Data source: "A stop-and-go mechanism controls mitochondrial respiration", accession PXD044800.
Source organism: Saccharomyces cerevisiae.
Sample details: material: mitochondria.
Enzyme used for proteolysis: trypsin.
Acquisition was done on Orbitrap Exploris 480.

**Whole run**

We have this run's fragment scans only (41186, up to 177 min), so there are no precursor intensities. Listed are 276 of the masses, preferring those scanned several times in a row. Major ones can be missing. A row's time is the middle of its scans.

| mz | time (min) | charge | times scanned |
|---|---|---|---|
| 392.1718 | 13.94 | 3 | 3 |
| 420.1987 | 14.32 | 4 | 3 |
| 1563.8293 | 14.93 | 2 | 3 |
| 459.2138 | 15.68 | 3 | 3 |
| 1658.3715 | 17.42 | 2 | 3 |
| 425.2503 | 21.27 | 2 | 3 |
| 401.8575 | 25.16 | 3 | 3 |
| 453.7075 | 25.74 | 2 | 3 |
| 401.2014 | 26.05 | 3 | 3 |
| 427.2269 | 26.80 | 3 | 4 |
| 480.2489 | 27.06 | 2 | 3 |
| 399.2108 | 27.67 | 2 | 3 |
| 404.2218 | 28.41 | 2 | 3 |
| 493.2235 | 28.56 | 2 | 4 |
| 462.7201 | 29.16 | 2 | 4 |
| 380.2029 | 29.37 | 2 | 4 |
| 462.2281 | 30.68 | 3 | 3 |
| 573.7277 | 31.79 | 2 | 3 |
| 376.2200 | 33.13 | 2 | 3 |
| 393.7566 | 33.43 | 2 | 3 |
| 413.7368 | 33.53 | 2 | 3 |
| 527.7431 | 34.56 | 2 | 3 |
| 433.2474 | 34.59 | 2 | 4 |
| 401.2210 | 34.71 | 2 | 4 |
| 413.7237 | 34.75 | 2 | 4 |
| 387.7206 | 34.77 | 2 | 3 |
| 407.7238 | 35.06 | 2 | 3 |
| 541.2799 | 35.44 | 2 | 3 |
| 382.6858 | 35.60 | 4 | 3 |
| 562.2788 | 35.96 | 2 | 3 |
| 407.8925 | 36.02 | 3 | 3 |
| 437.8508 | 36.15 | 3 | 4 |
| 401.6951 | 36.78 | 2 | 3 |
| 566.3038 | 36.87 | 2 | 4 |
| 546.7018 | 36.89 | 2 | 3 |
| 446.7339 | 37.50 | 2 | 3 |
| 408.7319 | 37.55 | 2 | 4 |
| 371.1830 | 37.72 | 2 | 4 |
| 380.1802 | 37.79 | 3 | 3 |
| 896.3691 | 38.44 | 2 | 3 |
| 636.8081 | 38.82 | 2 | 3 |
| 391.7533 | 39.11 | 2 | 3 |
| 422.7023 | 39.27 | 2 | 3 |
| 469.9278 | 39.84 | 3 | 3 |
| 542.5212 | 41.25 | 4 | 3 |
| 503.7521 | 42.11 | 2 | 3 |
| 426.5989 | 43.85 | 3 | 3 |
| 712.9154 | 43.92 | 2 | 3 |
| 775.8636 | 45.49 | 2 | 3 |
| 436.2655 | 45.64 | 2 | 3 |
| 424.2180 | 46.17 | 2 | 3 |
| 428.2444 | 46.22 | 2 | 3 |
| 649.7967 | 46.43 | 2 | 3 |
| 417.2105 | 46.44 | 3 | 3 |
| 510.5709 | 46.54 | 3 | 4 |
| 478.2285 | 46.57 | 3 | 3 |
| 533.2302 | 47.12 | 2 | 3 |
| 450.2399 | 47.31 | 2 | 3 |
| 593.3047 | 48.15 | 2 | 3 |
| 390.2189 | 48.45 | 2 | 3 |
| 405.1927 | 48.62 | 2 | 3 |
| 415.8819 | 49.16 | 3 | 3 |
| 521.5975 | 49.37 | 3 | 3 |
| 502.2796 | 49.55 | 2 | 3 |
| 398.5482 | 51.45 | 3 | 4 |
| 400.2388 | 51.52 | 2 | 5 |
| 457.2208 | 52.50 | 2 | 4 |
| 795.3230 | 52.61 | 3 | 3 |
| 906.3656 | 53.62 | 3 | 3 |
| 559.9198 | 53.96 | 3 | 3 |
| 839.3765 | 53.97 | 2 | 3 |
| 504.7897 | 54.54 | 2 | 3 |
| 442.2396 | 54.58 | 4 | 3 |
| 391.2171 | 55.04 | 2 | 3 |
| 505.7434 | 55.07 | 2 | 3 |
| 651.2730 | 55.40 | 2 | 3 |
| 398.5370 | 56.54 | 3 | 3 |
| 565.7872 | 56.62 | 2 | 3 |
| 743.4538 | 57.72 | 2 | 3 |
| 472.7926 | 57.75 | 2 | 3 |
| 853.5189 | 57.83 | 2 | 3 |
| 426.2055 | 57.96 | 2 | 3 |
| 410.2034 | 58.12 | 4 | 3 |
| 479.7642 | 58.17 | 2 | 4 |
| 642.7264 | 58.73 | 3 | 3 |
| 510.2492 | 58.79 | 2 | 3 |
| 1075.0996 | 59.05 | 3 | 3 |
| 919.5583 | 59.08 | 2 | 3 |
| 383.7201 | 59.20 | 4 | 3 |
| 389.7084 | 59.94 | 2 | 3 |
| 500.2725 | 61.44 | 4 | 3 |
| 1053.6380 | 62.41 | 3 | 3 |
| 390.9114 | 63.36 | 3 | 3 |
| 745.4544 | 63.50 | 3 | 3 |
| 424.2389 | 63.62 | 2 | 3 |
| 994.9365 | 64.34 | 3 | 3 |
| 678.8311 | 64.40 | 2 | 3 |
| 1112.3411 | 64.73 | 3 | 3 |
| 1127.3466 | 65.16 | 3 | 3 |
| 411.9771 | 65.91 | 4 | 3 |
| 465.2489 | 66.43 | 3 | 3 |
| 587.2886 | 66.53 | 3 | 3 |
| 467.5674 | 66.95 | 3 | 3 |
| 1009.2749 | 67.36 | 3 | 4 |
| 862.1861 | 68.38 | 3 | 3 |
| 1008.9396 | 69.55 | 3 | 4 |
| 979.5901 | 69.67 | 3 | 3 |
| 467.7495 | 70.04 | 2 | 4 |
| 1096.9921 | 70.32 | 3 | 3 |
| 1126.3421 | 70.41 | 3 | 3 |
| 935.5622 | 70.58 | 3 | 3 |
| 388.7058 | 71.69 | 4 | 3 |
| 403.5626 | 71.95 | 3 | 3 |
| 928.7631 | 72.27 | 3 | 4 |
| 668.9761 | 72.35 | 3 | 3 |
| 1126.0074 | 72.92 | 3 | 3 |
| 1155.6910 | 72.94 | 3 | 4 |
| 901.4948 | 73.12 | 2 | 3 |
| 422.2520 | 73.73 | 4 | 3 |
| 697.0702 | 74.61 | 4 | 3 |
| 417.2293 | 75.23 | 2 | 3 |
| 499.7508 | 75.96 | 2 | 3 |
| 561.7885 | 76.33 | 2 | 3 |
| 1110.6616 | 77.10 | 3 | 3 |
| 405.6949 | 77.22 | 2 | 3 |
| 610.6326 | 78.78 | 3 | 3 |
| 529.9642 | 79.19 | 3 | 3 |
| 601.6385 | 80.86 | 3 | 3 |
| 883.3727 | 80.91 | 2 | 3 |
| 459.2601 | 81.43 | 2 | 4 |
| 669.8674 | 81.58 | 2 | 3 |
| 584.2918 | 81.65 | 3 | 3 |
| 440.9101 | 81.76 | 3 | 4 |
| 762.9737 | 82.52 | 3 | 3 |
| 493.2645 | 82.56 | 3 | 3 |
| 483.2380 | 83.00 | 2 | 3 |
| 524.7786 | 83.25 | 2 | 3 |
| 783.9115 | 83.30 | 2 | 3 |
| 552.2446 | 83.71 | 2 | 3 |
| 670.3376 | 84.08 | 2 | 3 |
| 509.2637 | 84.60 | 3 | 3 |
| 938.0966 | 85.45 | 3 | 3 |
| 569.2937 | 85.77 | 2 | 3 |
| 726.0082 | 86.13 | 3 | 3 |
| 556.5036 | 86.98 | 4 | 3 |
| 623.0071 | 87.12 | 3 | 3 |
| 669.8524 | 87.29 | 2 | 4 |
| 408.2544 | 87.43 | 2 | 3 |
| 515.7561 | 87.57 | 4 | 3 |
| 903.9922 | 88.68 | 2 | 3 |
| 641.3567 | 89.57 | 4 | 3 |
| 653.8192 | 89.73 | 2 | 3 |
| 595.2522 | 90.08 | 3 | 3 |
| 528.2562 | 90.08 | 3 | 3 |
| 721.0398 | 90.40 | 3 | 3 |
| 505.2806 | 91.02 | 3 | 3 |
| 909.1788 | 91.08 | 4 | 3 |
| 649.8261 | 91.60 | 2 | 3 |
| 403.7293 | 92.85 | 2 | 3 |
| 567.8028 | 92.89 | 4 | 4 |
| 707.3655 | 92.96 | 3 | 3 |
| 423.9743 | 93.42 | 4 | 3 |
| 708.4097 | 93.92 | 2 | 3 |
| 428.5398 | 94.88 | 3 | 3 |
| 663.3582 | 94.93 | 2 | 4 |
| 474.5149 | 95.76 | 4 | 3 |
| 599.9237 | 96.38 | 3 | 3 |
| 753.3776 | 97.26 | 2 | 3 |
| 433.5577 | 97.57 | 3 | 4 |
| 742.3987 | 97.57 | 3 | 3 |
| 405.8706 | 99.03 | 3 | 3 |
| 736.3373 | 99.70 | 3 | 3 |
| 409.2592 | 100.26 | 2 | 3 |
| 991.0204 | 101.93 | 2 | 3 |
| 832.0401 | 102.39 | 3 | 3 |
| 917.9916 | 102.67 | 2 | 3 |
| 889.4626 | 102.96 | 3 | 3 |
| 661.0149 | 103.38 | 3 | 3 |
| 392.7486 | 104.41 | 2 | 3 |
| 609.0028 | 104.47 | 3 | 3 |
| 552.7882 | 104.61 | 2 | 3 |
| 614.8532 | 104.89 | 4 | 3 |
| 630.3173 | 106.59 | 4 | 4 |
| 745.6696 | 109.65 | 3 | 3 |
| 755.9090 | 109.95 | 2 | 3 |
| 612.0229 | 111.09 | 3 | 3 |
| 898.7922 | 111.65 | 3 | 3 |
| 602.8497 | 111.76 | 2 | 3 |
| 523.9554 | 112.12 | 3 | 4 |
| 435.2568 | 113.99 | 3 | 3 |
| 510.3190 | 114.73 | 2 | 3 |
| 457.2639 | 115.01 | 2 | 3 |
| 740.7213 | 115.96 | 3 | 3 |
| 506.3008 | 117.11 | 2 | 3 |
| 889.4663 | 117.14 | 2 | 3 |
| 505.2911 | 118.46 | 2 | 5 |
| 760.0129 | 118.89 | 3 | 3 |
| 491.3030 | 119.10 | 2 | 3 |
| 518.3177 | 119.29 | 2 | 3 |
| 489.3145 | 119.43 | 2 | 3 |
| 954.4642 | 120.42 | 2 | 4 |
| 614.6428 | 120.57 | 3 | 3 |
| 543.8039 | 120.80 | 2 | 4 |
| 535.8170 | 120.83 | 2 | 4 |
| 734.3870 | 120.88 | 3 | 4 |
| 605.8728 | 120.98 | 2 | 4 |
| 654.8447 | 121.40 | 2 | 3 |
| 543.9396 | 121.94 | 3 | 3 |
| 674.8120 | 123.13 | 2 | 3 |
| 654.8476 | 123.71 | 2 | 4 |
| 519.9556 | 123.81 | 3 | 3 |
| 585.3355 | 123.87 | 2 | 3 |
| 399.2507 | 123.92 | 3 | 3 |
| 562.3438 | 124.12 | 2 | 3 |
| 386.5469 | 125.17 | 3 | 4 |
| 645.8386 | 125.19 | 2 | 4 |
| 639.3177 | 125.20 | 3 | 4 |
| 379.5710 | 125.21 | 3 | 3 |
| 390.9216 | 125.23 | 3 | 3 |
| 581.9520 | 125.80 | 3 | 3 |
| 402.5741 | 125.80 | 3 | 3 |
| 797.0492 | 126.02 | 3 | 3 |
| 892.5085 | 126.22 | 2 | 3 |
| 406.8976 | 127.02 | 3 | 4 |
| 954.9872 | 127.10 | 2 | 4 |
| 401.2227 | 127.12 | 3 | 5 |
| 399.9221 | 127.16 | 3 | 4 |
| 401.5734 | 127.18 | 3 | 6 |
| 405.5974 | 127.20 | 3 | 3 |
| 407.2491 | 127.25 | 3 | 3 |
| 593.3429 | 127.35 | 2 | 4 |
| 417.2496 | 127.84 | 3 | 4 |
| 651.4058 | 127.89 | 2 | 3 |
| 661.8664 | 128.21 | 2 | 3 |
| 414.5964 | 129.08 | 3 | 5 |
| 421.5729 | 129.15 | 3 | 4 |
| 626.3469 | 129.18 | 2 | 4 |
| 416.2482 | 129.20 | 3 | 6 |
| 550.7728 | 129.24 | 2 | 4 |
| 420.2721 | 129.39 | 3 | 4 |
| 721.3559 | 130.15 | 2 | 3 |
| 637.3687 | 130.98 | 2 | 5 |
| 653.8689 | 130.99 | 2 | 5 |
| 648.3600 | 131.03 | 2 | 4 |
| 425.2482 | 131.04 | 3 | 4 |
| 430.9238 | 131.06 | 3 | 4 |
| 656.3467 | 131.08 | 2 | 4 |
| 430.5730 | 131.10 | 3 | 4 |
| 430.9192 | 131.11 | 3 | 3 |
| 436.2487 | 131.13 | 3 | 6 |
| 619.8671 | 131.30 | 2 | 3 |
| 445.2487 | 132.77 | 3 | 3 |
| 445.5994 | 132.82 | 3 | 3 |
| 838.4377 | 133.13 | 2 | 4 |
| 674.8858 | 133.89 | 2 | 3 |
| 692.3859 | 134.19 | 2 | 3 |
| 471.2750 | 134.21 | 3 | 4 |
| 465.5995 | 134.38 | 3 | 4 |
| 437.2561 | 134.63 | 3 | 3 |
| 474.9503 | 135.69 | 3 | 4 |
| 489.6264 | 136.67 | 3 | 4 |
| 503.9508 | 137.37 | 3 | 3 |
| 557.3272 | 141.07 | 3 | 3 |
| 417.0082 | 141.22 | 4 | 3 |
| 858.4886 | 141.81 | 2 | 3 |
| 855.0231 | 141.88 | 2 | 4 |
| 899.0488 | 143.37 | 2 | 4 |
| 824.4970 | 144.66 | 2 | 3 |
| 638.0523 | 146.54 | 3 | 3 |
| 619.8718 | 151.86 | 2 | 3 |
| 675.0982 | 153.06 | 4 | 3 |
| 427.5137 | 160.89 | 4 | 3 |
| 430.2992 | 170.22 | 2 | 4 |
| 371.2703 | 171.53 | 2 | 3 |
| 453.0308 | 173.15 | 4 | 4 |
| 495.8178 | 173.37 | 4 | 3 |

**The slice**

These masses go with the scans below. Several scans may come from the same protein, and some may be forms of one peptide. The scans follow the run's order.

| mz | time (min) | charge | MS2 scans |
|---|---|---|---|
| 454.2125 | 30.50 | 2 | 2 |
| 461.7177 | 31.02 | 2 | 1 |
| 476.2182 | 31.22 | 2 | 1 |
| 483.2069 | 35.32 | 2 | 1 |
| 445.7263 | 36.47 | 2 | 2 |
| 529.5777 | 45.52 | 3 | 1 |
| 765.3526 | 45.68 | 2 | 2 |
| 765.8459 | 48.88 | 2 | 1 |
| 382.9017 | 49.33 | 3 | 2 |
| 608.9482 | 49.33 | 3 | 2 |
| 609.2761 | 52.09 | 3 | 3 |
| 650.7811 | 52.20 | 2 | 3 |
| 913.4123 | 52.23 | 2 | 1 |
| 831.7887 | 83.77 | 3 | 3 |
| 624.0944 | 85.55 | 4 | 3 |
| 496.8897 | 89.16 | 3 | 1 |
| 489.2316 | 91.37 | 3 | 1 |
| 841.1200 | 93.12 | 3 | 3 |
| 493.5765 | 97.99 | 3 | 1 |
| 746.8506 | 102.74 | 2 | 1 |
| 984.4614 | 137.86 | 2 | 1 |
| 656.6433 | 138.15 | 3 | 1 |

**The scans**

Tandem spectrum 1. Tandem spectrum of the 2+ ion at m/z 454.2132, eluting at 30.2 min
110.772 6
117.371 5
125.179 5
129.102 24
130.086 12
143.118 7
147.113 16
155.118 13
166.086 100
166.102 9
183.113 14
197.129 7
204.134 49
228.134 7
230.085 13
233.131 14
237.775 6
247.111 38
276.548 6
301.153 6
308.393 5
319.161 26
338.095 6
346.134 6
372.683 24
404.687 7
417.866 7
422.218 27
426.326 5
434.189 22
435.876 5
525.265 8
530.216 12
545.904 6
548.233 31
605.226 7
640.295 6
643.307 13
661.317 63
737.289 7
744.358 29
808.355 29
Peaks accounted for: 147.113: y_1 +K, 204.134: y_2 +G, 319.161: y_3 +N[Deamidated], 434.189: y_4 +D, 548.233: y_5 +N, 661.317: y_6 +L, 808.355: y_7 +M[Oxidation], 247.111: b_2 +VM[Oxidation], 129.102: y_1-H2O, 130.086: y_1-NH3, 301.153: y_3-H2O, 530.216: y_5-H2O, 643.307: y_6-H2O, 744.358: y_7-CH4SO, 183.113: b_2-CH4SO, 525.265: b_5-CH4SO, 640.295: b_6-CH4SO, 422.218: precursor-CH4SO++, 228.134: internal-LN
Best hit: VM[Oxidation]LNDN[Deamidated]GK, 99%
Protein: Mitochondrial inner membrane m-AAA protease component YTA12 (YTA12, P40341)

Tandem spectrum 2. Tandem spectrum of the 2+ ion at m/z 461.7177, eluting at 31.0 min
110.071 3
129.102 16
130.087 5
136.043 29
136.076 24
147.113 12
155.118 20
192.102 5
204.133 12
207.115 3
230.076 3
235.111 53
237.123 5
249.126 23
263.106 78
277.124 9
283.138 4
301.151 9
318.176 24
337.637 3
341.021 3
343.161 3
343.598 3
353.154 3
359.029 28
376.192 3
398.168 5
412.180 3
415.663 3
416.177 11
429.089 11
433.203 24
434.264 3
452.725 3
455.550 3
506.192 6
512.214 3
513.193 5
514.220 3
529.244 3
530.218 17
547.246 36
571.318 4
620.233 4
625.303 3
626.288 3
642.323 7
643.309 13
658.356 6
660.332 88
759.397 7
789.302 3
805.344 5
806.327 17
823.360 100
Relative to scan 1, the neutral mass is about 15.01 Da heavier. Recurring here: scan 1's y_1 and y_2. Moved by the same mass: that scan's y_7 to 823.360.
Peaks accounted for: 147.113: y_1 +K, 204.133: y_2 +G, 318.176: y_3 +N, 433.203: y_4 +D, 547.246: y_5 +N, 660.332: y_6 +L, 823.360: y_7 +M[Dioxidation], 412.180: y_7++, 263.106: b_2 +VM[Dioxidation], 376.192: b_3 +L, 129.102: y_1-H2O, 130.087: y_1-NH3, 301.151: y_3-NH3, 416.177: y_4-NH3, 530.218: y_5-NH3, 642.323: y_6-H2O, 643.309: y_6-NH3, 805.344: y_7-H2O, 806.327: y_7-NH3, 235.111: a_2, 230.076: internal-ND, 249.126: internal-M[Dioxidation]L-CO, 277.124: internal-M[Dioxidation]L, 343.161: internal-LND, 506.192: internal-M[Dioxidation]LND
Best hit: VM[Dioxidation]LNDNGK, 90%
Protein: Mitochondrial inner membrane m-AAA protease component YTA12 (YTA12, P40341)

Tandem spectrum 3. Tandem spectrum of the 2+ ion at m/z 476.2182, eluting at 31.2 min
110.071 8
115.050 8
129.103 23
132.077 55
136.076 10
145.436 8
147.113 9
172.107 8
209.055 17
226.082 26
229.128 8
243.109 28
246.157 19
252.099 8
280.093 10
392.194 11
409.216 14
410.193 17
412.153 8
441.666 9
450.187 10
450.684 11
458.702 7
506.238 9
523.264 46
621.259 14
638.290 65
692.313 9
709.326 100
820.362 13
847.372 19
Peaks accounted for: 246.157: y_2 +GR[Methyl], 409.216: y_3 +Y, 523.264: y_4 +N, 638.290: y_5 +D, 709.326: y_6 +A, 243.109: b_2 +NQ, 172.107: y_1-NH3, 229.128: y_2-NH3, 392.194: y_3-NH3, 506.238: y_4-NH3, 621.259: y_5-NH3, 820.362: y_7-NH3, 410.193: y_7-H2O++, 226.082: b_2-NH3, 136.076: imm Y
Best hit: NQADNYGR[Methyl], 90%
Protein: Mitochondrial inner membrane m-AAA protease component YTA12 (YTA12, P40341)

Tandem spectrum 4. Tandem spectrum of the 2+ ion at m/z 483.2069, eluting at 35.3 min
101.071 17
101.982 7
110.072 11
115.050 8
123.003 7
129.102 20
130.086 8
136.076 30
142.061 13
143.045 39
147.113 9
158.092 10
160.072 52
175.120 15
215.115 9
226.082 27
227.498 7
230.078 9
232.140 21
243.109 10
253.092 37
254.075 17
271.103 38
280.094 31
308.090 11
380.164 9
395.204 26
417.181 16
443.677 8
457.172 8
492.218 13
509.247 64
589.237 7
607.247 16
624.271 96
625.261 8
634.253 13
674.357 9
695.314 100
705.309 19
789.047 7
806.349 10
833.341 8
Peaks accounted for: 175.120: y_1 +R, 232.140: y_2 +G, 395.204: y_3 +Y, 509.247: y_4 +N, 624.271: y_5 +D, 695.314: y_6 +A, 143.045: b_1 +[Formyl]-N, 271.103: b_2 +Q, 457.172: b_4 +AD, 158.092: y_1-NH3, 215.115: y_2-NH3, 492.218: y_4-NH3, 607.247: y_5-NH3, 806.349: y_7-NH3, 253.092: b_2-H2O, 254.075: b_2-NH3, 115.050: a_1, 243.109: a_2, 230.078: internal-DN, 101.071: imm Q, 136.076: imm Y
Best hit: [Formyl]-NQADNYGR, 90%
Protein: Mitochondrial inner membrane m-AAA protease component YTA12 (YTA12, P40341)

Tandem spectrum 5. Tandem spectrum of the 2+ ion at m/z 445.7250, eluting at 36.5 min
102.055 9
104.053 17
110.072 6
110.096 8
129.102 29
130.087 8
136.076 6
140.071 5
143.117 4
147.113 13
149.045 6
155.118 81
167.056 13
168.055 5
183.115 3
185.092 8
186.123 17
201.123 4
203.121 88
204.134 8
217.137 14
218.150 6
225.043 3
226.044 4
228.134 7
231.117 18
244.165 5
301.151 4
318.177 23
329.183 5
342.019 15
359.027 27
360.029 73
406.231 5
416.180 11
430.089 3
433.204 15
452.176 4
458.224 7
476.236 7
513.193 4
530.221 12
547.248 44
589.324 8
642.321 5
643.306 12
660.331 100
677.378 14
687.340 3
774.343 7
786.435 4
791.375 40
Compared with scan 2, the neutral mass is about 31.99 Da lighter. Recurring here: that scan's y_1, y_2, y_3, y_4, y_5 and y_6. Moved by the same mass: scan 2's b_2 to 231.117, y_7 to 791.375.
Peaks accounted for: 147.113: y_1 +K, 204.134: y_2 +G, 318.177: y_3 +N, 433.204: y_4 +D, 547.248: y_5 +N, 660.331: y_6 +L, 791.375: y_7 +M, 231.117: b_2 +VM, 129.102: y_1-H2O, 130.087: y_1-NH3, 186.123: y_2-H2O, 301.151: y_3-NH3, 416.180: y_4-NH3, 530.221: y_5-NH3, 642.321: y_6-H2O, 643.306: y_6-NH3, 774.343: y_7-NH3, 203.121: a_2, 228.134: internal-LN, 104.053: imm M
Best hit: VMLNDNGK, 99%
Protein: Mitochondrial inner membrane m-AAA protease component YTA12 (YTA12, P40341)

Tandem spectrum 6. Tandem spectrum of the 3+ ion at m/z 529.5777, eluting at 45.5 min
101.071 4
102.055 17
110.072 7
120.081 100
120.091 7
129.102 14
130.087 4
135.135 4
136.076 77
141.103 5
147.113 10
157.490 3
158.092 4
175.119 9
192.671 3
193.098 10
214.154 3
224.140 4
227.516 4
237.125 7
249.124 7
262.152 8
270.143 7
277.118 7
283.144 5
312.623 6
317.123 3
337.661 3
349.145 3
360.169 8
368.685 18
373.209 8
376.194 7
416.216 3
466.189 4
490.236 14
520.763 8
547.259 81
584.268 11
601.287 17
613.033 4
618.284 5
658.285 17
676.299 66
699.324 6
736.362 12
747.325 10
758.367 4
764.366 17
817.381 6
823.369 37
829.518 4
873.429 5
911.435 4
Peaks accounted for: 175.119: y_1 +R, 262.152: y_2 +S, 376.194: y_3 +N, 490.236: y_4 +N, 547.259: y_5 +G, 676.299: y_6 +E, 823.369: y_7 +F, 416.216: b_3 +TK[Carbamidomethyl]E, 601.287: b_5 +QG, 764.366: b_6 +Y, 911.435: b_7 +F, 158.092: y_1-NH3, 658.285: y_6-H2O, 270.143: b_2-NH3, 584.268: b_5-NH3, 747.325: b_6-NH3, 736.362: a_6, 249.124: internal-FE-CO, 277.118: internal-FE, 101.071: imm Q, 102.055: imm E, 120.081: imm F, 136.076: imm Y
Best hit: TK[Carbamidomethyl]EQGYFEGNNSR, 60%; or [Carbamidomethyl]-TKEQGYFEGNNSR, 10%
The site of the modification is ambiguous.
Protein: Mitochondrial inner membrane m-AAA protease component YTA12 (YTA12, P40341), if the peptide is right

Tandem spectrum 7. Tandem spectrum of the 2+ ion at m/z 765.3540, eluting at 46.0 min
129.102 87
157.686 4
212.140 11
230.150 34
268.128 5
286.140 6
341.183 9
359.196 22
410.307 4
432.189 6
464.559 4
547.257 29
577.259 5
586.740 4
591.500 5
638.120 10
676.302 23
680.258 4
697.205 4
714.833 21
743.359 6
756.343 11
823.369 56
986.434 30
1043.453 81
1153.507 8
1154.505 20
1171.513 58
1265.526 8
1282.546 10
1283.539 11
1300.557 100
Peaks accounted for: 547.257: y_5, 676.302: y_6 +E, 823.369: y_7 +F, 986.434: y_8 +Y, 1043.453: y_9 +G, 1171.513: y_10 +Q, 1300.557: y_11 +E, 714.833: y_12++ +K, 230.150: b_2 +TK, 359.196: b_3 +E, 1154.505: b_10, 1153.507: y_10-H2O, 577.259: y_10-H2O++, 1282.546: y_11-H2O, 1283.539: y_11-NH3, 212.140: b_2-H2O, 341.183: b_3-H2O, 756.343: precursor-H2O++
Best hit: TKEQGYFEGNNSR, 99%
Protein: Mitochondrial inner membrane m-AAA protease component YTA12 (YTA12, P40341)

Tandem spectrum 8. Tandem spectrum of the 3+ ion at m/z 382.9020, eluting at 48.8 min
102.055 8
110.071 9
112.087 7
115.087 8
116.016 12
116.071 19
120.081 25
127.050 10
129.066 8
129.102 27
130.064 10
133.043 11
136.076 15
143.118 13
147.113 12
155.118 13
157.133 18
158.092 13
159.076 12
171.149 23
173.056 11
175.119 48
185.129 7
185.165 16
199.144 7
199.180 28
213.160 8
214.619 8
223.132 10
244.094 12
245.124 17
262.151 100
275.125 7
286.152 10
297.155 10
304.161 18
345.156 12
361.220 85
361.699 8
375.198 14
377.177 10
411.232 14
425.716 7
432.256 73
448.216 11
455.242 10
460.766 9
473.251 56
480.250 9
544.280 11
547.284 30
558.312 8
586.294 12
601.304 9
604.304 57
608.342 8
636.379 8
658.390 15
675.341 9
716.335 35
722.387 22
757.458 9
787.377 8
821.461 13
Peaks accounted for: 147.113: y_1 +K, 480.250: y_4 +SM[Oxidation]V, 608.342: y_5 +K, 722.387: y_6 +N, 361.699: y_6++, 821.461: y_7 +V, 411.232: y_7++, 460.766: y_8++ +V, 129.102: y_1-H2O, 658.390: y_6-CH4SO, 757.458: y_7-CH4SO, 199.180: a_2
Best hit: LIVVNKSM[Oxidation]VK, 90%
Protein: Mitochondrial inner membrane m-AAA protease component YTA12 (YTA12, P40341)
Probable co-eluting peptide: KSWAAGDAVSR, 3+, precursor 383.20. Ions: 175.119: y_1, 262.151: y_2, 361.220: y_3, 432.256: y_4, 473.251: b_4, 547.284: y_5, 604.304: y_6, 675.341: y_7, 716.335: b_7, 787.377: b_8

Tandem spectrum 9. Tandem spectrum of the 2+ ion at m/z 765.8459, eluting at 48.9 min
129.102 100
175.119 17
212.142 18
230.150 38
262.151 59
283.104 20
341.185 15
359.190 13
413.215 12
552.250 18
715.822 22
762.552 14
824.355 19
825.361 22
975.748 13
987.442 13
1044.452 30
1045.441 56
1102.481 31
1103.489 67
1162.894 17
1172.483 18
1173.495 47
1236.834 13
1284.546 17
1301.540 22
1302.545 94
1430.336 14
Against scan 7, this peptide measures about 0.98 Da heavier. Shared peaks include scan 7's b_2 and b_3. Shifted by that mass: that scan's y_7 to 824.355, y_9 to 1044.452, y_10 to 1172.483, y_11 to 1301.540.
Peaks accounted for: 175.119: y_1 +R, 262.151: y_2 +S, 824.355: y_7, 1044.452: y_9 +GY, 1172.483: y_10 +Q, 1301.540: y_11 +E, 230.150: b_2 +TK, 359.190: b_3 +E, 212.142: b_2-H2O, 341.185: b_3-H2O
Best hit: TKEQGYFEGNN[Deamidated]SR, 95%
Protein: Mitochondrial inner membrane m-AAA protease component YTA12 (YTA12, P40341)

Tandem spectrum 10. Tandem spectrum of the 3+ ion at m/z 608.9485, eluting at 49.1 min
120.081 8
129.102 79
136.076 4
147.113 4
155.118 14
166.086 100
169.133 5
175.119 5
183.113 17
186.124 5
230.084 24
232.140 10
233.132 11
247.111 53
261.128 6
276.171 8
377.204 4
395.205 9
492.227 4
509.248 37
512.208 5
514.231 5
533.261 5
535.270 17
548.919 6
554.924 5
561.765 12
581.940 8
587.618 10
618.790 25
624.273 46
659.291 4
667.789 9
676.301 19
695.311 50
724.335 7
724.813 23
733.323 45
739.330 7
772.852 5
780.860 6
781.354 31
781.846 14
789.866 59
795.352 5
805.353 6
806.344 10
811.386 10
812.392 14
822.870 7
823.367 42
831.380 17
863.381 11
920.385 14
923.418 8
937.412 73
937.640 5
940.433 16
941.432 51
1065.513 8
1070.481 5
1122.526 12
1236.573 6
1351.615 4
Compared with scan 4, the neutral mass is about 859.42 Da heavier. The peaks in common include that scan's y_1, y_2, y_3, y_4, y_5 and y_6.
Peaks accounted for: 175.119: y_1 +R, 232.140: y_2 +G, 395.205: y_3 +Y, 509.248: y_4 +N, 624.273: y_5 +D, 695.311: y_6 +A, 823.367: y_7 +Q, 937.412: y_8 +N, 1065.513: y_9 +K, 533.261: y_9++, 1122.526: y_10 +G, 561.765: y_10++, 1236.573: y_11 +N, 618.790: y_11++, 676.301: y_12++ +D, 733.323: y_13++ +N, 789.866: y_14++ +L, 863.381: y_15++ +M[Oxidation], 247.111: b_2 +VM[Oxidation], 805.353: y_7-H2O, 806.344: y_7-NH3, 920.385: y_8-NH3, 667.789: y_12-NH3++, 724.813: y_13-NH3++, 780.860: y_14-H2O++, 781.354: y_14-NH3++, 831.380: y_15-CH4SO++, 183.113: b_2-CH4SO, 587.618: precursor-CH4SO+++, 186.124: internal-GK, 233.132: internal-M[Oxidation]L-CO, 261.128: internal-M[Oxidation]L, 136.076: imm Y
Best hit: VM[Oxidation]LNDNGKNQADNYGR, 99%
Protein: Mitochondrial inner membrane m-AAA protease component YTA12 (YTA12, P40341)

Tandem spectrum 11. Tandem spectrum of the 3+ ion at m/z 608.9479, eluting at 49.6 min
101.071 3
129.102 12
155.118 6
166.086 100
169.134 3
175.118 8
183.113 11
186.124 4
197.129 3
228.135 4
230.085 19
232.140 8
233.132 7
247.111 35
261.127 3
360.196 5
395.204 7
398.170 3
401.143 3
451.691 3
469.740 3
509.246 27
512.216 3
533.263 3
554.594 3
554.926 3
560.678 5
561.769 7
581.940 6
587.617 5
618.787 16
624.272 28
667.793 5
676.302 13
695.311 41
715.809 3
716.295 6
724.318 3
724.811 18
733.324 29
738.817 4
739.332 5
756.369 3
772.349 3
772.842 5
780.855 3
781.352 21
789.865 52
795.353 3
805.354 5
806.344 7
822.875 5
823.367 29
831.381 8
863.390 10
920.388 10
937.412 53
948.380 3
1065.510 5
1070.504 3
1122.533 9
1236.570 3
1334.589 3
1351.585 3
Same precursor as scan 10. Recurring here: scan 10's y_10, y_10++, y_11, y_11++, y_12++, y_13++, y_14++ and y_15++.
Peaks accounted for: 175.118: y_1 +R, 232.140: y_2 +G, 395.204: y_3 +Y, 509.246: y_4 +N, 624.272: y_5 +D, 695.311: y_6 +A, 823.367: y_7 +Q, 937.412: y_8 +N, 1065.510: y_9 +K, 533.263: y_9++, 1122.533: y_10 +G, 561.769: y_10++, 1236.570: y_11 +N, 618.787: y_11++, 1351.585: y_12 +D, 676.302: y_12++, 733.324: y_13++ +N, 789.865: y_14++ +L, 863.390: y_15++ +M[Oxidation], 247.111: b_2 +VM[Oxidation], 360.196: b_3 +L, 805.354: y_7-H2O, 806.344: y_7-NH3, 920.388: y_8-NH3, 667.793: y_12-NH3++, 724.318: y_13-H2O++, 724.811: y_13-NH3++, 780.855: y_14-H2O++, 781.352: y_14-NH3++, 831.381: y_15-CH4SO++, 183.113: b_2-CH4SO, 587.617: precursor-CH4SO+++, 186.124: internal-GK, 228.135: internal-LN, 233.132: internal-M[Oxidation]L-CO, 261.127: internal-M[Oxidation]L, 401.143: internal-NDNG, 101.071: imm Q
Best hit: VM[Oxidation]LNDNGKNQADNYGR, 99%
Protein: Mitochondrial inner membrane m-AAA protease component YTA12 (YTA12, P40341)

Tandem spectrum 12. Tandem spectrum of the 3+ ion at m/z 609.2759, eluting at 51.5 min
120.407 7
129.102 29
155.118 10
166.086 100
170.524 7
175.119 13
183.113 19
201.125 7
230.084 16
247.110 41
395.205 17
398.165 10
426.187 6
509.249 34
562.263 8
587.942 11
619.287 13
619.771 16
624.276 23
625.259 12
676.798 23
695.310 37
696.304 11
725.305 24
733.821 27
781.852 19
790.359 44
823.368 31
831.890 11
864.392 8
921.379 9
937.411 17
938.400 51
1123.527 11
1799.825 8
Compared with scan 10, the neutral mass is about 0.98 Da heavier. Recurring here: scan 10's b_2, y_1, y_3, y_4, y_5, y_6 and y_7. Shifted by that mass, divided by the ion's charge: scan 10's y_8 to 938.400, y_10 to 1123.527, y_10++ to 562.263, y_11++ to 619.287, y_12++ to 676.798.
Peaks accounted for: 175.119: y_1 +R, 395.205: y_3 +YG, 509.249: y_4 +N, 624.276: y_5 +D, 695.310: y_6 +A, 823.368: y_7 +Q, 938.400: y_8 +N[Deamidated], 1123.527: y_10 +GK, 562.263: y_10++, 619.287: y_11++ +N, 676.798: y_12++ +D, 733.821: y_13++ +N, 790.359: y_14++ +L, 247.110: b_2 +VM[Oxidation], 921.379: y_8-NH3, 725.305: y_13-NH3++, 781.852: y_14-NH3++, 183.113: b_2-CH4SO, 587.942: precursor-CH4SO+++
Best hit: VM[Oxidation]LNDNGKN[Deamidated]QADNYGR, 90%; or VM[Oxidation]LNDNGKNQ[Deamidated]ADNYGR, 5%
The site of the modification is ambiguous.
Protein: Mitochondrial inner membrane m-AAA protease component YTA12 (YTA12, P40341)

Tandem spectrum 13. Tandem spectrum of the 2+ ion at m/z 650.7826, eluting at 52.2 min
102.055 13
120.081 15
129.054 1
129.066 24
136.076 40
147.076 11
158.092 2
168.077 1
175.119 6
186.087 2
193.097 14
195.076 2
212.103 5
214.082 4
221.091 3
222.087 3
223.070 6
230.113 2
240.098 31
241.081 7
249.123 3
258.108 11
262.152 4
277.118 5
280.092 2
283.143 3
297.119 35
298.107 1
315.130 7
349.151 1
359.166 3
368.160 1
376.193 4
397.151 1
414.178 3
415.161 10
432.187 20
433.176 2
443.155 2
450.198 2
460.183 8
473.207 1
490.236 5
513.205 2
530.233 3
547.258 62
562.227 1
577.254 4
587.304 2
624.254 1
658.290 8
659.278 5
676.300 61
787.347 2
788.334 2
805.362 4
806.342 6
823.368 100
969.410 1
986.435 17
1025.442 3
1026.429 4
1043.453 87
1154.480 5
Compared with scan 7, this peptide measures about 229.14 Da lighter. Recurring here: scan 7's y_5, y_6, y_7, y_8 and y_9.
Peaks accounted for: 175.119: y_1 +R, 262.152: y_2 +S, 376.193: y_3 +N, 490.236: y_4 +N, 547.258: y_5 +G, 676.300: y_6 +E, 823.368: y_7 +F, 986.435: y_8 +Y, 1043.453: y_9 +G, 258.108: b_2 +EQ, 315.130: b_3 +G, 158.092: y_1-NH3, 359.166: y_3-NH3, 473.207: y_4-NH3, 530.233: y_5-NH3, 658.290: y_6-H2O, 659.278: y_6-NH3, 805.362: y_7-H2O, 806.342: y_7-NH3, 969.410: y_8-NH3, 1025.442: y_9-H2O, 1026.429: y_9-NH3, 1154.480: y_10-NH3, 577.254: y_10-H2O++, 240.098: b_2-H2O, 241.081: b_2-NH3, 297.119: b_3-H2O, 460.183: b_4-H2O, 102.055: a_1, 230.113: a_2, 186.087: internal-QG, 193.097: internal-GY-CO, 221.091: internal-GY, 249.123: internal-FE-CO, 277.118: internal-FE, 349.151: internal-QGY, 368.160: internal-GYF, 120.081: imm F, 136.076: imm Y
Best hit: EQGYFEGNNSR, 99%
Protein: Mitochondrial inner membrane m-AAA protease component YTA12 (YTA12, P40341)

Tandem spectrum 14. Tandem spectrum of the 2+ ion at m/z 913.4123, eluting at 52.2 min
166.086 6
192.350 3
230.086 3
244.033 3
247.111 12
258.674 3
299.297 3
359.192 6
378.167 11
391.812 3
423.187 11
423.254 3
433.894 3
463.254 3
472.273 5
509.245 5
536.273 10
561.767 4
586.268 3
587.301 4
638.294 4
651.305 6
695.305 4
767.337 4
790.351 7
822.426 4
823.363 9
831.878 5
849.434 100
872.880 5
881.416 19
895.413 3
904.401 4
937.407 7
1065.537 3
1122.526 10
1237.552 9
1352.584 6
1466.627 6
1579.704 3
The same neutral mass as scan 12, at another charge. A modification may sit on another residue here, which would move the fragments between the two sites. The peaks in common include scan 12's b_2, y_4, y_6, y_7 and y_14++.
Peaks accounted for: 509.245: y_4, 695.305: y_6 +AD, 823.363: y_7 +Q, 937.407: y_8 +N, 1122.526: y_10 +GK, 561.767: y_10++, 1237.552: y_11 +N[Deamidated], 1352.584: y_12 +D, 1466.627: y_13 +N, 1579.704: y_14 +L, 790.351: y_14++, 247.111: b_2 +VM[Oxidation], 904.401: precursor-H2O++
Best hit: VM[Oxidation]LNDN[Deamidated]GKNQADNYGR, 99%
Protein: Mitochondrial inner membrane m-AAA protease component YTA12 (YTA12, P40341)

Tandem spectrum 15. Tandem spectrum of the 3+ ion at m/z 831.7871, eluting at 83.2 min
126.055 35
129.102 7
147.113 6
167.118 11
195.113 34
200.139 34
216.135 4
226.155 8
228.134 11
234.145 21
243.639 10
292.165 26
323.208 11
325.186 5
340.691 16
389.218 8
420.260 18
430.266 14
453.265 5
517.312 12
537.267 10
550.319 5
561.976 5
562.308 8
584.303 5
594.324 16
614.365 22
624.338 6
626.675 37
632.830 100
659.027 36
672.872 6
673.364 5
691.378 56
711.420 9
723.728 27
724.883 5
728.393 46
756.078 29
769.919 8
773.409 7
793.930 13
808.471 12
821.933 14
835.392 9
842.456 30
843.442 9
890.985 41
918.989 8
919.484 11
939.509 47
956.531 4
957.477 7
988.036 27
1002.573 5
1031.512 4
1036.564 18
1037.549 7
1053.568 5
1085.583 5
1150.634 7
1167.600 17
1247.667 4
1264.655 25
Peaks accounted for: 147.113: y_1 +K, 234.145: y_2 +S, 430.266: y_4 +PV, 728.393: y_7 +PSN, 1167.600: y_11, 584.303: y_11++, 1264.655: y_12 +P, 632.830: y_12++, 793.930: y_15++ +PPK, 842.456: y_16++ +P, 890.985: y_17++ +P, 939.509: y_18++ +P, 988.036: y_19++ +P, 1036.564: y_20++ +P, 723.728: y_21+++ +P, 756.078: y_22+++ +P, 228.134: b_2 +NI, 325.186: b_3 +P, 129.102: y_1-H2O, 216.135: y_2-H2O, 200.139: a_2, 167.118: internal-PP-CO, 195.113: internal-PP, 226.155: internal-PK, 292.165: internal-PPP, 323.208: internal-PPK, 389.218: internal-PPPP, 420.260: internal-PPPK, 517.312: internal-PPPPK, 537.267: internal-PPLND, 614.365: internal-PPPPPK
Best hit: NIPPPPPPPPPKPPLNDPSNPVSK, 99%
Protein: Mitochondrial inner membrane m-AAA protease component YTA12 (YTA12, P40341)

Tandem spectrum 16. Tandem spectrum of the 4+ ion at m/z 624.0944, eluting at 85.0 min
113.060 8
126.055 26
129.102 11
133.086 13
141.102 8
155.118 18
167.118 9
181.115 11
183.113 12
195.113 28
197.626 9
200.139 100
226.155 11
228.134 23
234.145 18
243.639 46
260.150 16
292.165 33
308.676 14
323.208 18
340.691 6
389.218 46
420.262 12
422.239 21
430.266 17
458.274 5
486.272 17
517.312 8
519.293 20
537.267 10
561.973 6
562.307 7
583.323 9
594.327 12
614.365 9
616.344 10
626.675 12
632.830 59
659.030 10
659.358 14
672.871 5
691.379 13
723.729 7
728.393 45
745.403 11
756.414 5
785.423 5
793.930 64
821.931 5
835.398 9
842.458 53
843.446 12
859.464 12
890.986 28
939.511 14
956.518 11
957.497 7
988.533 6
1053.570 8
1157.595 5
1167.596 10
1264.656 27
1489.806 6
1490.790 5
Same neutral mass as scan 15, at another charge, but 2 min later. Shared peaks include scan 15's y_11, y_12, y_12++, y_15++, y_16++, y_17++, y_18++ and y_21+++.
Peaks accounted for: 234.145: y_2 +SK, 430.266: y_4 +PV, 728.393: y_7 +PSN, 1167.596: y_11, 1264.656: y_12 +P, 632.830: y_12++, 1489.806: y_14 +PK, 745.403: y_14++, 793.930: y_15++ +P, 842.458: y_16++ +P, 561.973: y_16+++, 890.986: y_17++ +P, 594.327: y_17+++, 939.511: y_18++ +P, 626.675: y_18+++, 659.030: y_19+++ +P, 691.379: y_20+++ +P, 723.729: y_21+++ +P, 228.134: b_2 +NI, 422.239: b_4 +PP, 519.293: b_5 +P, 616.344: b_6 +P, 129.102: y_1-H2O, 785.423: y_15-NH3++, 200.139: a_2, 167.118: internal-PP-CO, 195.113: internal-PP, 226.155: internal-PK, 292.165: internal-PPP, 323.208: internal-PPK, 389.218: internal-PPPP, 420.262: internal-PPPK, 486.272: internal-PPPPP, 517.312: internal-PPPPK, 537.267: internal-PPLND, 583.323: internal-PPPPPP, 614.365: internal-PPPPPK, 562.307: y_16+++ iso1, 659.358: y_19+++ iso1
Best hit: NIPPPPPPPPPKPPLNDPSNPVSK, 99%
Protein: Mitochondrial inner membrane m-AAA protease component YTA12 (YTA12, P40341)

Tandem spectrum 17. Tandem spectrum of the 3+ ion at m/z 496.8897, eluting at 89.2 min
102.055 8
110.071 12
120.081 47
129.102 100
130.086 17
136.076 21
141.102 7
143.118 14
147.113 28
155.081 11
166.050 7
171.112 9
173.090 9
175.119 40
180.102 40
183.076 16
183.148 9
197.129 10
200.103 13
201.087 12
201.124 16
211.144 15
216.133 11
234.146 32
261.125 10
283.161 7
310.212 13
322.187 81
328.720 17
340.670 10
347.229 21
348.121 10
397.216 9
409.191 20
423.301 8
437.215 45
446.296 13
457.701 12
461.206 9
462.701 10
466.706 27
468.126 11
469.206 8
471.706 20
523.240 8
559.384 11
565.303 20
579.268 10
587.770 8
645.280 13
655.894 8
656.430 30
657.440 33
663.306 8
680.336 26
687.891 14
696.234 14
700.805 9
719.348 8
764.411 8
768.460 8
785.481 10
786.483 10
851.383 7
Peaks accounted for: 175.119: y_1 +R, 322.187: y_2 +F, 437.215: y_3 +D, 565.303: y_4 +K, 283.161: y_4++, 680.336: y_5 +D, 340.670: y_5++, 397.216: y_6++ +I, 466.706: y_7++ +D[Cation:Al], 523.240: y_8++ +L, 587.770: y_9++ +E, 645.280: y_10++ +D, 200.103: b_2 +AQ, 696.234: b_6, 663.306: y_5-NH3, 457.701: y_7-H2O++, 579.268: y_9-NH3++, 700.805: y_11-NH3++, 183.076: b_2-NH3, 102.055: imm E, 120.081: imm F
Best hit: AQDELDIDKDFR, carrying an aluminium ion in place of three protons (+23.958 Da) at an undetermined site, 90%
Protein: Mitochondrial inner membrane m-AAA protease component YTA12 (YTA12, P40341)

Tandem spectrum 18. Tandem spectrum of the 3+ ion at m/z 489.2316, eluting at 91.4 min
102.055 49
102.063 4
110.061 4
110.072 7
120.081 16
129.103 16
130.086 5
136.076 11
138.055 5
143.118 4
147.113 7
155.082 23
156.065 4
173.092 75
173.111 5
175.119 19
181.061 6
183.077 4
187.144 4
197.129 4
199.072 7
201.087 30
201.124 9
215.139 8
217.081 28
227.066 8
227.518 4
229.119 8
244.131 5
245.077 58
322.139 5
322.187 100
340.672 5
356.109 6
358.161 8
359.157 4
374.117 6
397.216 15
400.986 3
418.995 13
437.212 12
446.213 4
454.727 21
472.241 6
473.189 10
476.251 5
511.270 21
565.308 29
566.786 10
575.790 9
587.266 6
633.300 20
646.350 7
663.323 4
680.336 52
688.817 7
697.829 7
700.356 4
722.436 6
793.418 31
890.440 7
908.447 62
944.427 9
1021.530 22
Against scan 17, this peptide measures about 22.97 Da lighter. Shared peaks include that scan's y_1, y_2, y_3, y_4, y_5, y_5++ and y_6++.
Peaks accounted for: 175.119: y_1 +R, 322.187: y_2 +F, 437.212: y_3 +D, 565.308: y_4 +K, 680.336: y_5 +D, 340.672: y_5++, 793.418: y_6 +I, 397.216: y_6++, 908.447: y_7 +D, 454.727: y_7++, 1021.530: y_8 +L, 511.270: y_8++, 575.790: y_9++ +E, 633.300: y_10++ +D, 697.829: y_11++ +Q[Deamidated], 201.087: b_2 +AQ[Deamidated], 890.440: y_7-H2O, 446.213: y_7-NH3++, 566.786: y_9-H2O++, 688.817: y_11-H2O++, 183.077: b_2-H2O, 173.092: a_2, 201.124: internal-LD-CO, 217.081: internal-Q[Deamidated]D-CO, 229.119: internal-LD, 244.131: internal-DK, 245.077: internal-Q[Deamidated]D, 356.109: internal-Q[Deamidated]DE-H2O, 358.161: internal-DEL, 359.157: internal-DKD, 374.117: internal-Q[Deamidated]DE, 472.241: internal-DIDK, 473.189: internal-DELD, 102.055: imm E, 120.081: imm F
Best hit: AQ[Deamidated]DELDIDKDFR, 99%
Protein: Mitochondrial inner membrane m-AAA protease component YTA12 (YTA12, P40341)

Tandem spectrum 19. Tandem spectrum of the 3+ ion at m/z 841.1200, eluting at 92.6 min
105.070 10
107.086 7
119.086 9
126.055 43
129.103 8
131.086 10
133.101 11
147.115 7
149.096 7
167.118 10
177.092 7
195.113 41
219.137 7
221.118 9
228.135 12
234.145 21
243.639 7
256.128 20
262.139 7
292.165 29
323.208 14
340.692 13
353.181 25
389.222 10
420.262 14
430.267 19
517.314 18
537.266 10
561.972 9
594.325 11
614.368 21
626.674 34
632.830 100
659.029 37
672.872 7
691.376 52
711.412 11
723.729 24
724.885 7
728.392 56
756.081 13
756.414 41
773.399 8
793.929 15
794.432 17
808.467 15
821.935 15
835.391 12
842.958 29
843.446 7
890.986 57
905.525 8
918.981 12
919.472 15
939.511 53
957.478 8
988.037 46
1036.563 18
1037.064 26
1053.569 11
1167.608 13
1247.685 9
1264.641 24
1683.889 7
Against scan 16, the neutral mass is about 27.99 Da heavier. The peaks in common include that scan's y_7, y_11, y_12, y_12++, y_15++, y_17++, y_18++ and y_21+++. Shifted by that mass: scan 16's b_2 to 256.128.
Peaks accounted for: 147.115: y_1 +K, 234.145: y_2 +S, 430.267: y_4 +PV, 728.392: y_7 +PSN, 957.478: y_9 +ND, 1167.608: y_11 +PL, 1264.641: y_12 +P, 632.830: y_12++, 793.929: y_15++ +PPK, 1683.889: y_16 +P, 890.986: y_17++ +P, 939.511: y_18++ +P, 988.037: y_19++ +P, 1036.563: y_20++ +P, 723.729: y_21+++ +P, 756.081: y_22+++ +P, 256.128: b_2 +[Formyl]-NI, 353.181: b_3 +P, 129.103: y_1-H2O, 228.135: a_2, 167.118: internal-PP-CO, 195.113: internal-PP, 292.165: internal-PPP, 323.208: internal-PPK, 420.262: internal-PPPK, 517.314: internal-PPPPK, 537.266: internal-PPLND, 614.368: internal-PPPPPK, 794.432: y_15++ iso1, 1037.064: y_20++ iso1
Best hit: [Formyl]-NIPPPPPPPPPKPPLNDPSNPVSK, 75%
Protein: Mitochondrial inner membrane m-AAA protease component YTA12 (YTA12, P40341), if the peptide is right

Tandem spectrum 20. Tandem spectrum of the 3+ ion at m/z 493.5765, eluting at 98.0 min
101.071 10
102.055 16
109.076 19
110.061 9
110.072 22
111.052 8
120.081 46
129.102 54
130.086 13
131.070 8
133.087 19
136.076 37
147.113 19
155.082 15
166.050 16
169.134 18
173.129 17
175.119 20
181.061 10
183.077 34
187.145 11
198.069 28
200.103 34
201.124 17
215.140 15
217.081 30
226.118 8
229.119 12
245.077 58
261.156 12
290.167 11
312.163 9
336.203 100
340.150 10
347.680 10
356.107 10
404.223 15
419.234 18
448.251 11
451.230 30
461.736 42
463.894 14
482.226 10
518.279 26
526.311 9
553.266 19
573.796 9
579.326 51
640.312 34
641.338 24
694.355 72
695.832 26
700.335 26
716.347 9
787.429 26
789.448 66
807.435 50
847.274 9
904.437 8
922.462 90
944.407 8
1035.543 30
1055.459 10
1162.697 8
Compared with scan 17, this peptide measures about 9.94 Da lighter. Recurring here: scan 17's b_2 and y_1. Shifted by that mass, divided by the ion's charge: scan 17's y_7++ to 461.736, y_8++ to 518.279, y_10++ to 640.312.
Peaks accounted for: 175.119: y_1 +R, 451.230: y_3 +D[Methyl]F, 226.118: y_3++, 579.326: y_4 +K, 290.167: y_4++, 694.355: y_5 +D, 347.680: y_5++, 807.435: y_6 +I, 404.223: y_6++, 922.462: y_7 +D, 461.736: y_7++, 1035.543: y_8 +L, 518.279: y_8++, 640.312: y_10++ +DE, 200.103: b_2 +AQ, 573.796: y_9-H2O++, 695.832: y_11-NH3++, 183.077: b_2-NH3, 201.124: internal-LD-CO, 217.081: internal-DE-CO, 229.119: internal-LD, 245.077: internal-DE, 101.071: imm Q, 102.055: imm E, 120.081: imm F
Best hit: AQDELDIDKD[Methyl]FR, 65%; or AQDELDIDKDFR[Methyl], 15%
The site of the modification is ambiguous.
Protein: Mitochondrial inner membrane m-AAA protease component YTA12 (YTA12, P40341), if the peptide is right

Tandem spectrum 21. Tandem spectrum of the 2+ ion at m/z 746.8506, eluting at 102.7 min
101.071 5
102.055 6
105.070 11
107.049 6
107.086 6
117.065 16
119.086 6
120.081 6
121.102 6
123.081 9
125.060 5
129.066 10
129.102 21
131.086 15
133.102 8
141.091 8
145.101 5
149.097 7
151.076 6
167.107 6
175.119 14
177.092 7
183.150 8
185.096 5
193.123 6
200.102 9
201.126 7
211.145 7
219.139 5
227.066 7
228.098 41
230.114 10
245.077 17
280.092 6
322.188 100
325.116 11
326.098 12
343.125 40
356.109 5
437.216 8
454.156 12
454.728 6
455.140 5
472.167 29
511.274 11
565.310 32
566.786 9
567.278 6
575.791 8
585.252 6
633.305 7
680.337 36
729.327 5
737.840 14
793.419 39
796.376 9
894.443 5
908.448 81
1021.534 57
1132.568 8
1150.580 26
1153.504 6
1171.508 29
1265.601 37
Against scan 17, the neutral mass is about 4.04 Da heavier. Recurring here: scan 17's y_1, y_2, y_3, y_4 and y_5.
Peaks accounted for: 175.119: y_1 +R, 322.188: y_2 +F, 437.216: y_3 +D, 565.310: y_4 +K, 680.337: y_5 +D, 793.419: y_6 +I, 908.448: y_7 +D, 454.728: y_7++, 1021.534: y_8 +L, 511.274: y_8++, 1150.580: y_9 +E, 575.791: y_9++, 1265.601: y_10 +D, 633.305: y_10++, 228.098: b_2 +[Formyl]-AQ, 343.125: b_3 +D, 472.167: b_4 +E, 585.252: b_5 +L, 1171.508: b_10, 1132.568: y_9-H2O, 566.786: y_9-H2O++, 567.278: y_9-NH3++, 325.116: b_3-H2O, 326.098: b_3-NH3, 454.156: b_4-H2O, 455.140: b_4-NH3, 1153.504: b_10-H2O, 200.102: a_2, 737.840: precursor-H2O++, 227.066: internal-DE-H2O, 245.077: internal-DE, 101.071: imm Q, 102.055: imm E, 120.081: imm F
Best hit: [Formyl]-AQDELDIDKDFR, 65%
Protein: Mitochondrial inner membrane m-AAA protease component YTA12 (YTA12, P40341), if the peptide is right

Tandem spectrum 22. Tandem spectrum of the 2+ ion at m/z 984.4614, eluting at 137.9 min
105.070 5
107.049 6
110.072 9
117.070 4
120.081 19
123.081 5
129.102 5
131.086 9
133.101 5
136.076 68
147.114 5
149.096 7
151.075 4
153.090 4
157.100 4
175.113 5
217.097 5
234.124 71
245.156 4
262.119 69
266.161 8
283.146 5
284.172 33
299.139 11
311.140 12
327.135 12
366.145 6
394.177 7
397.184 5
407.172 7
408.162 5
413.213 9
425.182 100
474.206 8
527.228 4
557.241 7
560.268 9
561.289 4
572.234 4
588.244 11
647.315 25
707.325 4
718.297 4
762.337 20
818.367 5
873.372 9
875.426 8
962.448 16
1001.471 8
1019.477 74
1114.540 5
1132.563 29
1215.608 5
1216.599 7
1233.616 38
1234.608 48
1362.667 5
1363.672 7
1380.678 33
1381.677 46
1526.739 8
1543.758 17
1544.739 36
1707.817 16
Peaks accounted for: 147.114: y_1 +K, 284.172: y_2 +H, 413.213: y_3 +E, 647.315: y_5 +SF, 762.337: y_6 +D, 875.426: y_7 +I, 962.448: y_8 +S, 1019.477: y_9 +G, 1132.563: y_10 +I, 1233.616: y_11 +T, 1380.678: y_12 +F, 1543.758: y_13 +Y, 262.119: b_2 +NF, 425.182: b_3 +Y, 588.244: b_4 +Y, 129.102: y_1-H2O, 266.161: y_2-H2O, 1001.471: y_9-H2O, 1215.608: y_11-H2O, 1362.667: y_12-H2O, 407.172: b_3-H2O, 234.124: a_2, 397.184: a_3, 283.146: internal-FY-CO, 299.139: internal-YY-CO, 311.140: internal-FY, 327.135: internal-YY, 474.206: internal-FYY, 110.072: imm H, 120.081: imm F, 136.076: imm Y, 1363.672: y_12-H2O iso1, 1381.677: y_12 iso1
Best hit: NFYYFTIGSIDSFEHK, 99%
Protein: Mitochondrial inner membrane m-AAA protease component YTA12 (YTA12, P40341)

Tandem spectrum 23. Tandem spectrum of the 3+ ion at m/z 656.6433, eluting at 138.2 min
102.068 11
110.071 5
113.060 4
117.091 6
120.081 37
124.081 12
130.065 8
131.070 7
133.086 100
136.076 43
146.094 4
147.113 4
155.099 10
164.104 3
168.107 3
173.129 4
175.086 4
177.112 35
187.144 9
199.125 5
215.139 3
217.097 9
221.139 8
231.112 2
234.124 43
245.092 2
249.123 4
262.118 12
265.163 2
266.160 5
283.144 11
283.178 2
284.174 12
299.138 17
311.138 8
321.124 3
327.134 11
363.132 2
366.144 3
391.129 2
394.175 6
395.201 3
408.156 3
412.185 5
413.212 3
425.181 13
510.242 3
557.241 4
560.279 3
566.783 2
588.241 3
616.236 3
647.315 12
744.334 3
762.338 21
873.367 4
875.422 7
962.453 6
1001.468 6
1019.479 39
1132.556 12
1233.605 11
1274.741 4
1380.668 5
The same neutral mass as scan 22, in a different charge state and at about the same time. The peaks in common include that scan's y_5, y_6, y_7, y_8, y_9, y_10, y_11 and y_12.
Peaks accounted for: 147.113: y_1 +K, 284.174: y_2 +H, 413.212: y_3 +E, 560.279: y_4 +F, 647.315: y_5 +S, 762.338: y_6 +D, 875.422: y_7 +I, 962.453: y_8 +S, 1019.479: y_9 +G, 510.242: y_9++, 1132.556: y_10 +I, 566.783: y_10++, 1233.605: y_11 +T, 1380.668: y_12 +F, 262.118: b_2 +NF, 425.181: b_3 +Y, 588.241: b_4 +Y, 266.160: y_2-H2O, 395.201: y_3-H2O, 744.334: y_6-H2O, 1001.468: y_9-H2O, 245.092: b_2-NH3, 408.156: b_3-NH3, 234.124: a_2, 187.144: internal-TI-CO, 215.139: internal-TI, 231.112: internal-FT-H2O, 249.123: internal-FT, 283.144: internal-FY-CO, 299.138: internal-YY-CO, 311.138: internal-FY, 327.134: internal-YY, 394.175: internal-YFT-H2O, 412.185: internal-YFT, 110.071: imm H, 120.081: imm F, 136.076: imm Y
Best hit: NFYYFTIGSIDSFEHK, 99%
Protein: Mitochondrial inner membrane m-AAA protease component YTA12 (YTA12, P40341)

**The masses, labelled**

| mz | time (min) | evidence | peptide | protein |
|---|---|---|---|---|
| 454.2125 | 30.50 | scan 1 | VM[Oxidation]LNDN[Deamidated]GK | YTA12 |
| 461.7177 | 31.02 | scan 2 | VM[Dioxidation]LNDNGK | YTA12 |
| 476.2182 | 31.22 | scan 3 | NQADNYGR[Methyl] | YTA12 |
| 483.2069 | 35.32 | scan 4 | [Formyl]-NQADNYGR | YTA12 |
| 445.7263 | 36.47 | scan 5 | VMLNDNGK | YTA12 |
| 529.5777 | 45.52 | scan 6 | TK[Carbamidomethyl]EQGYFEGNNSR (uncertain) | YTA12, if the peptide is right |
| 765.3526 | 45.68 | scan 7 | TKEQGYFEGNNSR | YTA12 |
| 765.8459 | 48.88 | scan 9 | TKEQGYFEGNN[Deamidated]SR | YTA12 |
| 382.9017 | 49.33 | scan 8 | LIVVNKSM[Oxidation]VK | YTA12 |
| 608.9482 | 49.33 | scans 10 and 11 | VM[Oxidation]LNDNGKNQADNYGR | YTA12 |
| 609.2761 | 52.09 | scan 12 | VM[Oxidation]LNDNGKN[Deamidated]QADNYGR (site uncertain) | YTA12 |
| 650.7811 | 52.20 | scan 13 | EQGYFEGNNSR | YTA12 |
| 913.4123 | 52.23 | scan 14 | VM[Oxidation]LNDN[Deamidated]GKNQADNYGR | YTA12 |
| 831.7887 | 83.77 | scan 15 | NIPPPPPPPPPKPPLNDPSNPVSK | YTA12 |
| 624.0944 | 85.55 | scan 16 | NIPPPPPPPPPKPPLNDPSNPVSK | YTA12 |
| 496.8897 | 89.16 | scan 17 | AQDELDIDKDFR with an aluminium ion in place of three protons (+23.958 Da); the site is not settled | YTA12 |
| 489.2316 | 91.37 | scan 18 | AQ[Deamidated]DELDIDKDFR | YTA12 |
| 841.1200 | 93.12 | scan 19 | [Formyl]-NIPPPPPPPPPKPPLNDPSNPVSK (uncertain) | YTA12, if the peptide is right |
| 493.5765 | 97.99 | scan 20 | AQDELDIDKD[Methyl]FR (uncertain) | YTA12, if the peptide is right |
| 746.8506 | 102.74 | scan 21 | [Formyl]-AQDELDIDKDFR (uncertain) | YTA12, if the peptide is right |
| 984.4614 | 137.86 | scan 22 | NFYYFTIGSIDSFEHK | YTA12 |
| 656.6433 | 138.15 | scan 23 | NFYYFTIGSIDSFEHK | YTA12 |

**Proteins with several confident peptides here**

- Scans 1, 2, 3, 4, 5, 7, 8, 9, 10, 11, 12, 13, 14, 15, 16, 17, 18, 22 and 23: 9 peptides of Mitochondrial inner membrane m-AAA protease component YTA12 (YTA12, P40341). These scans cover residues 140-176, 224-265 and 269-280 of its 825 residues. Scans 6, 19, 20 and 21 may belong here too.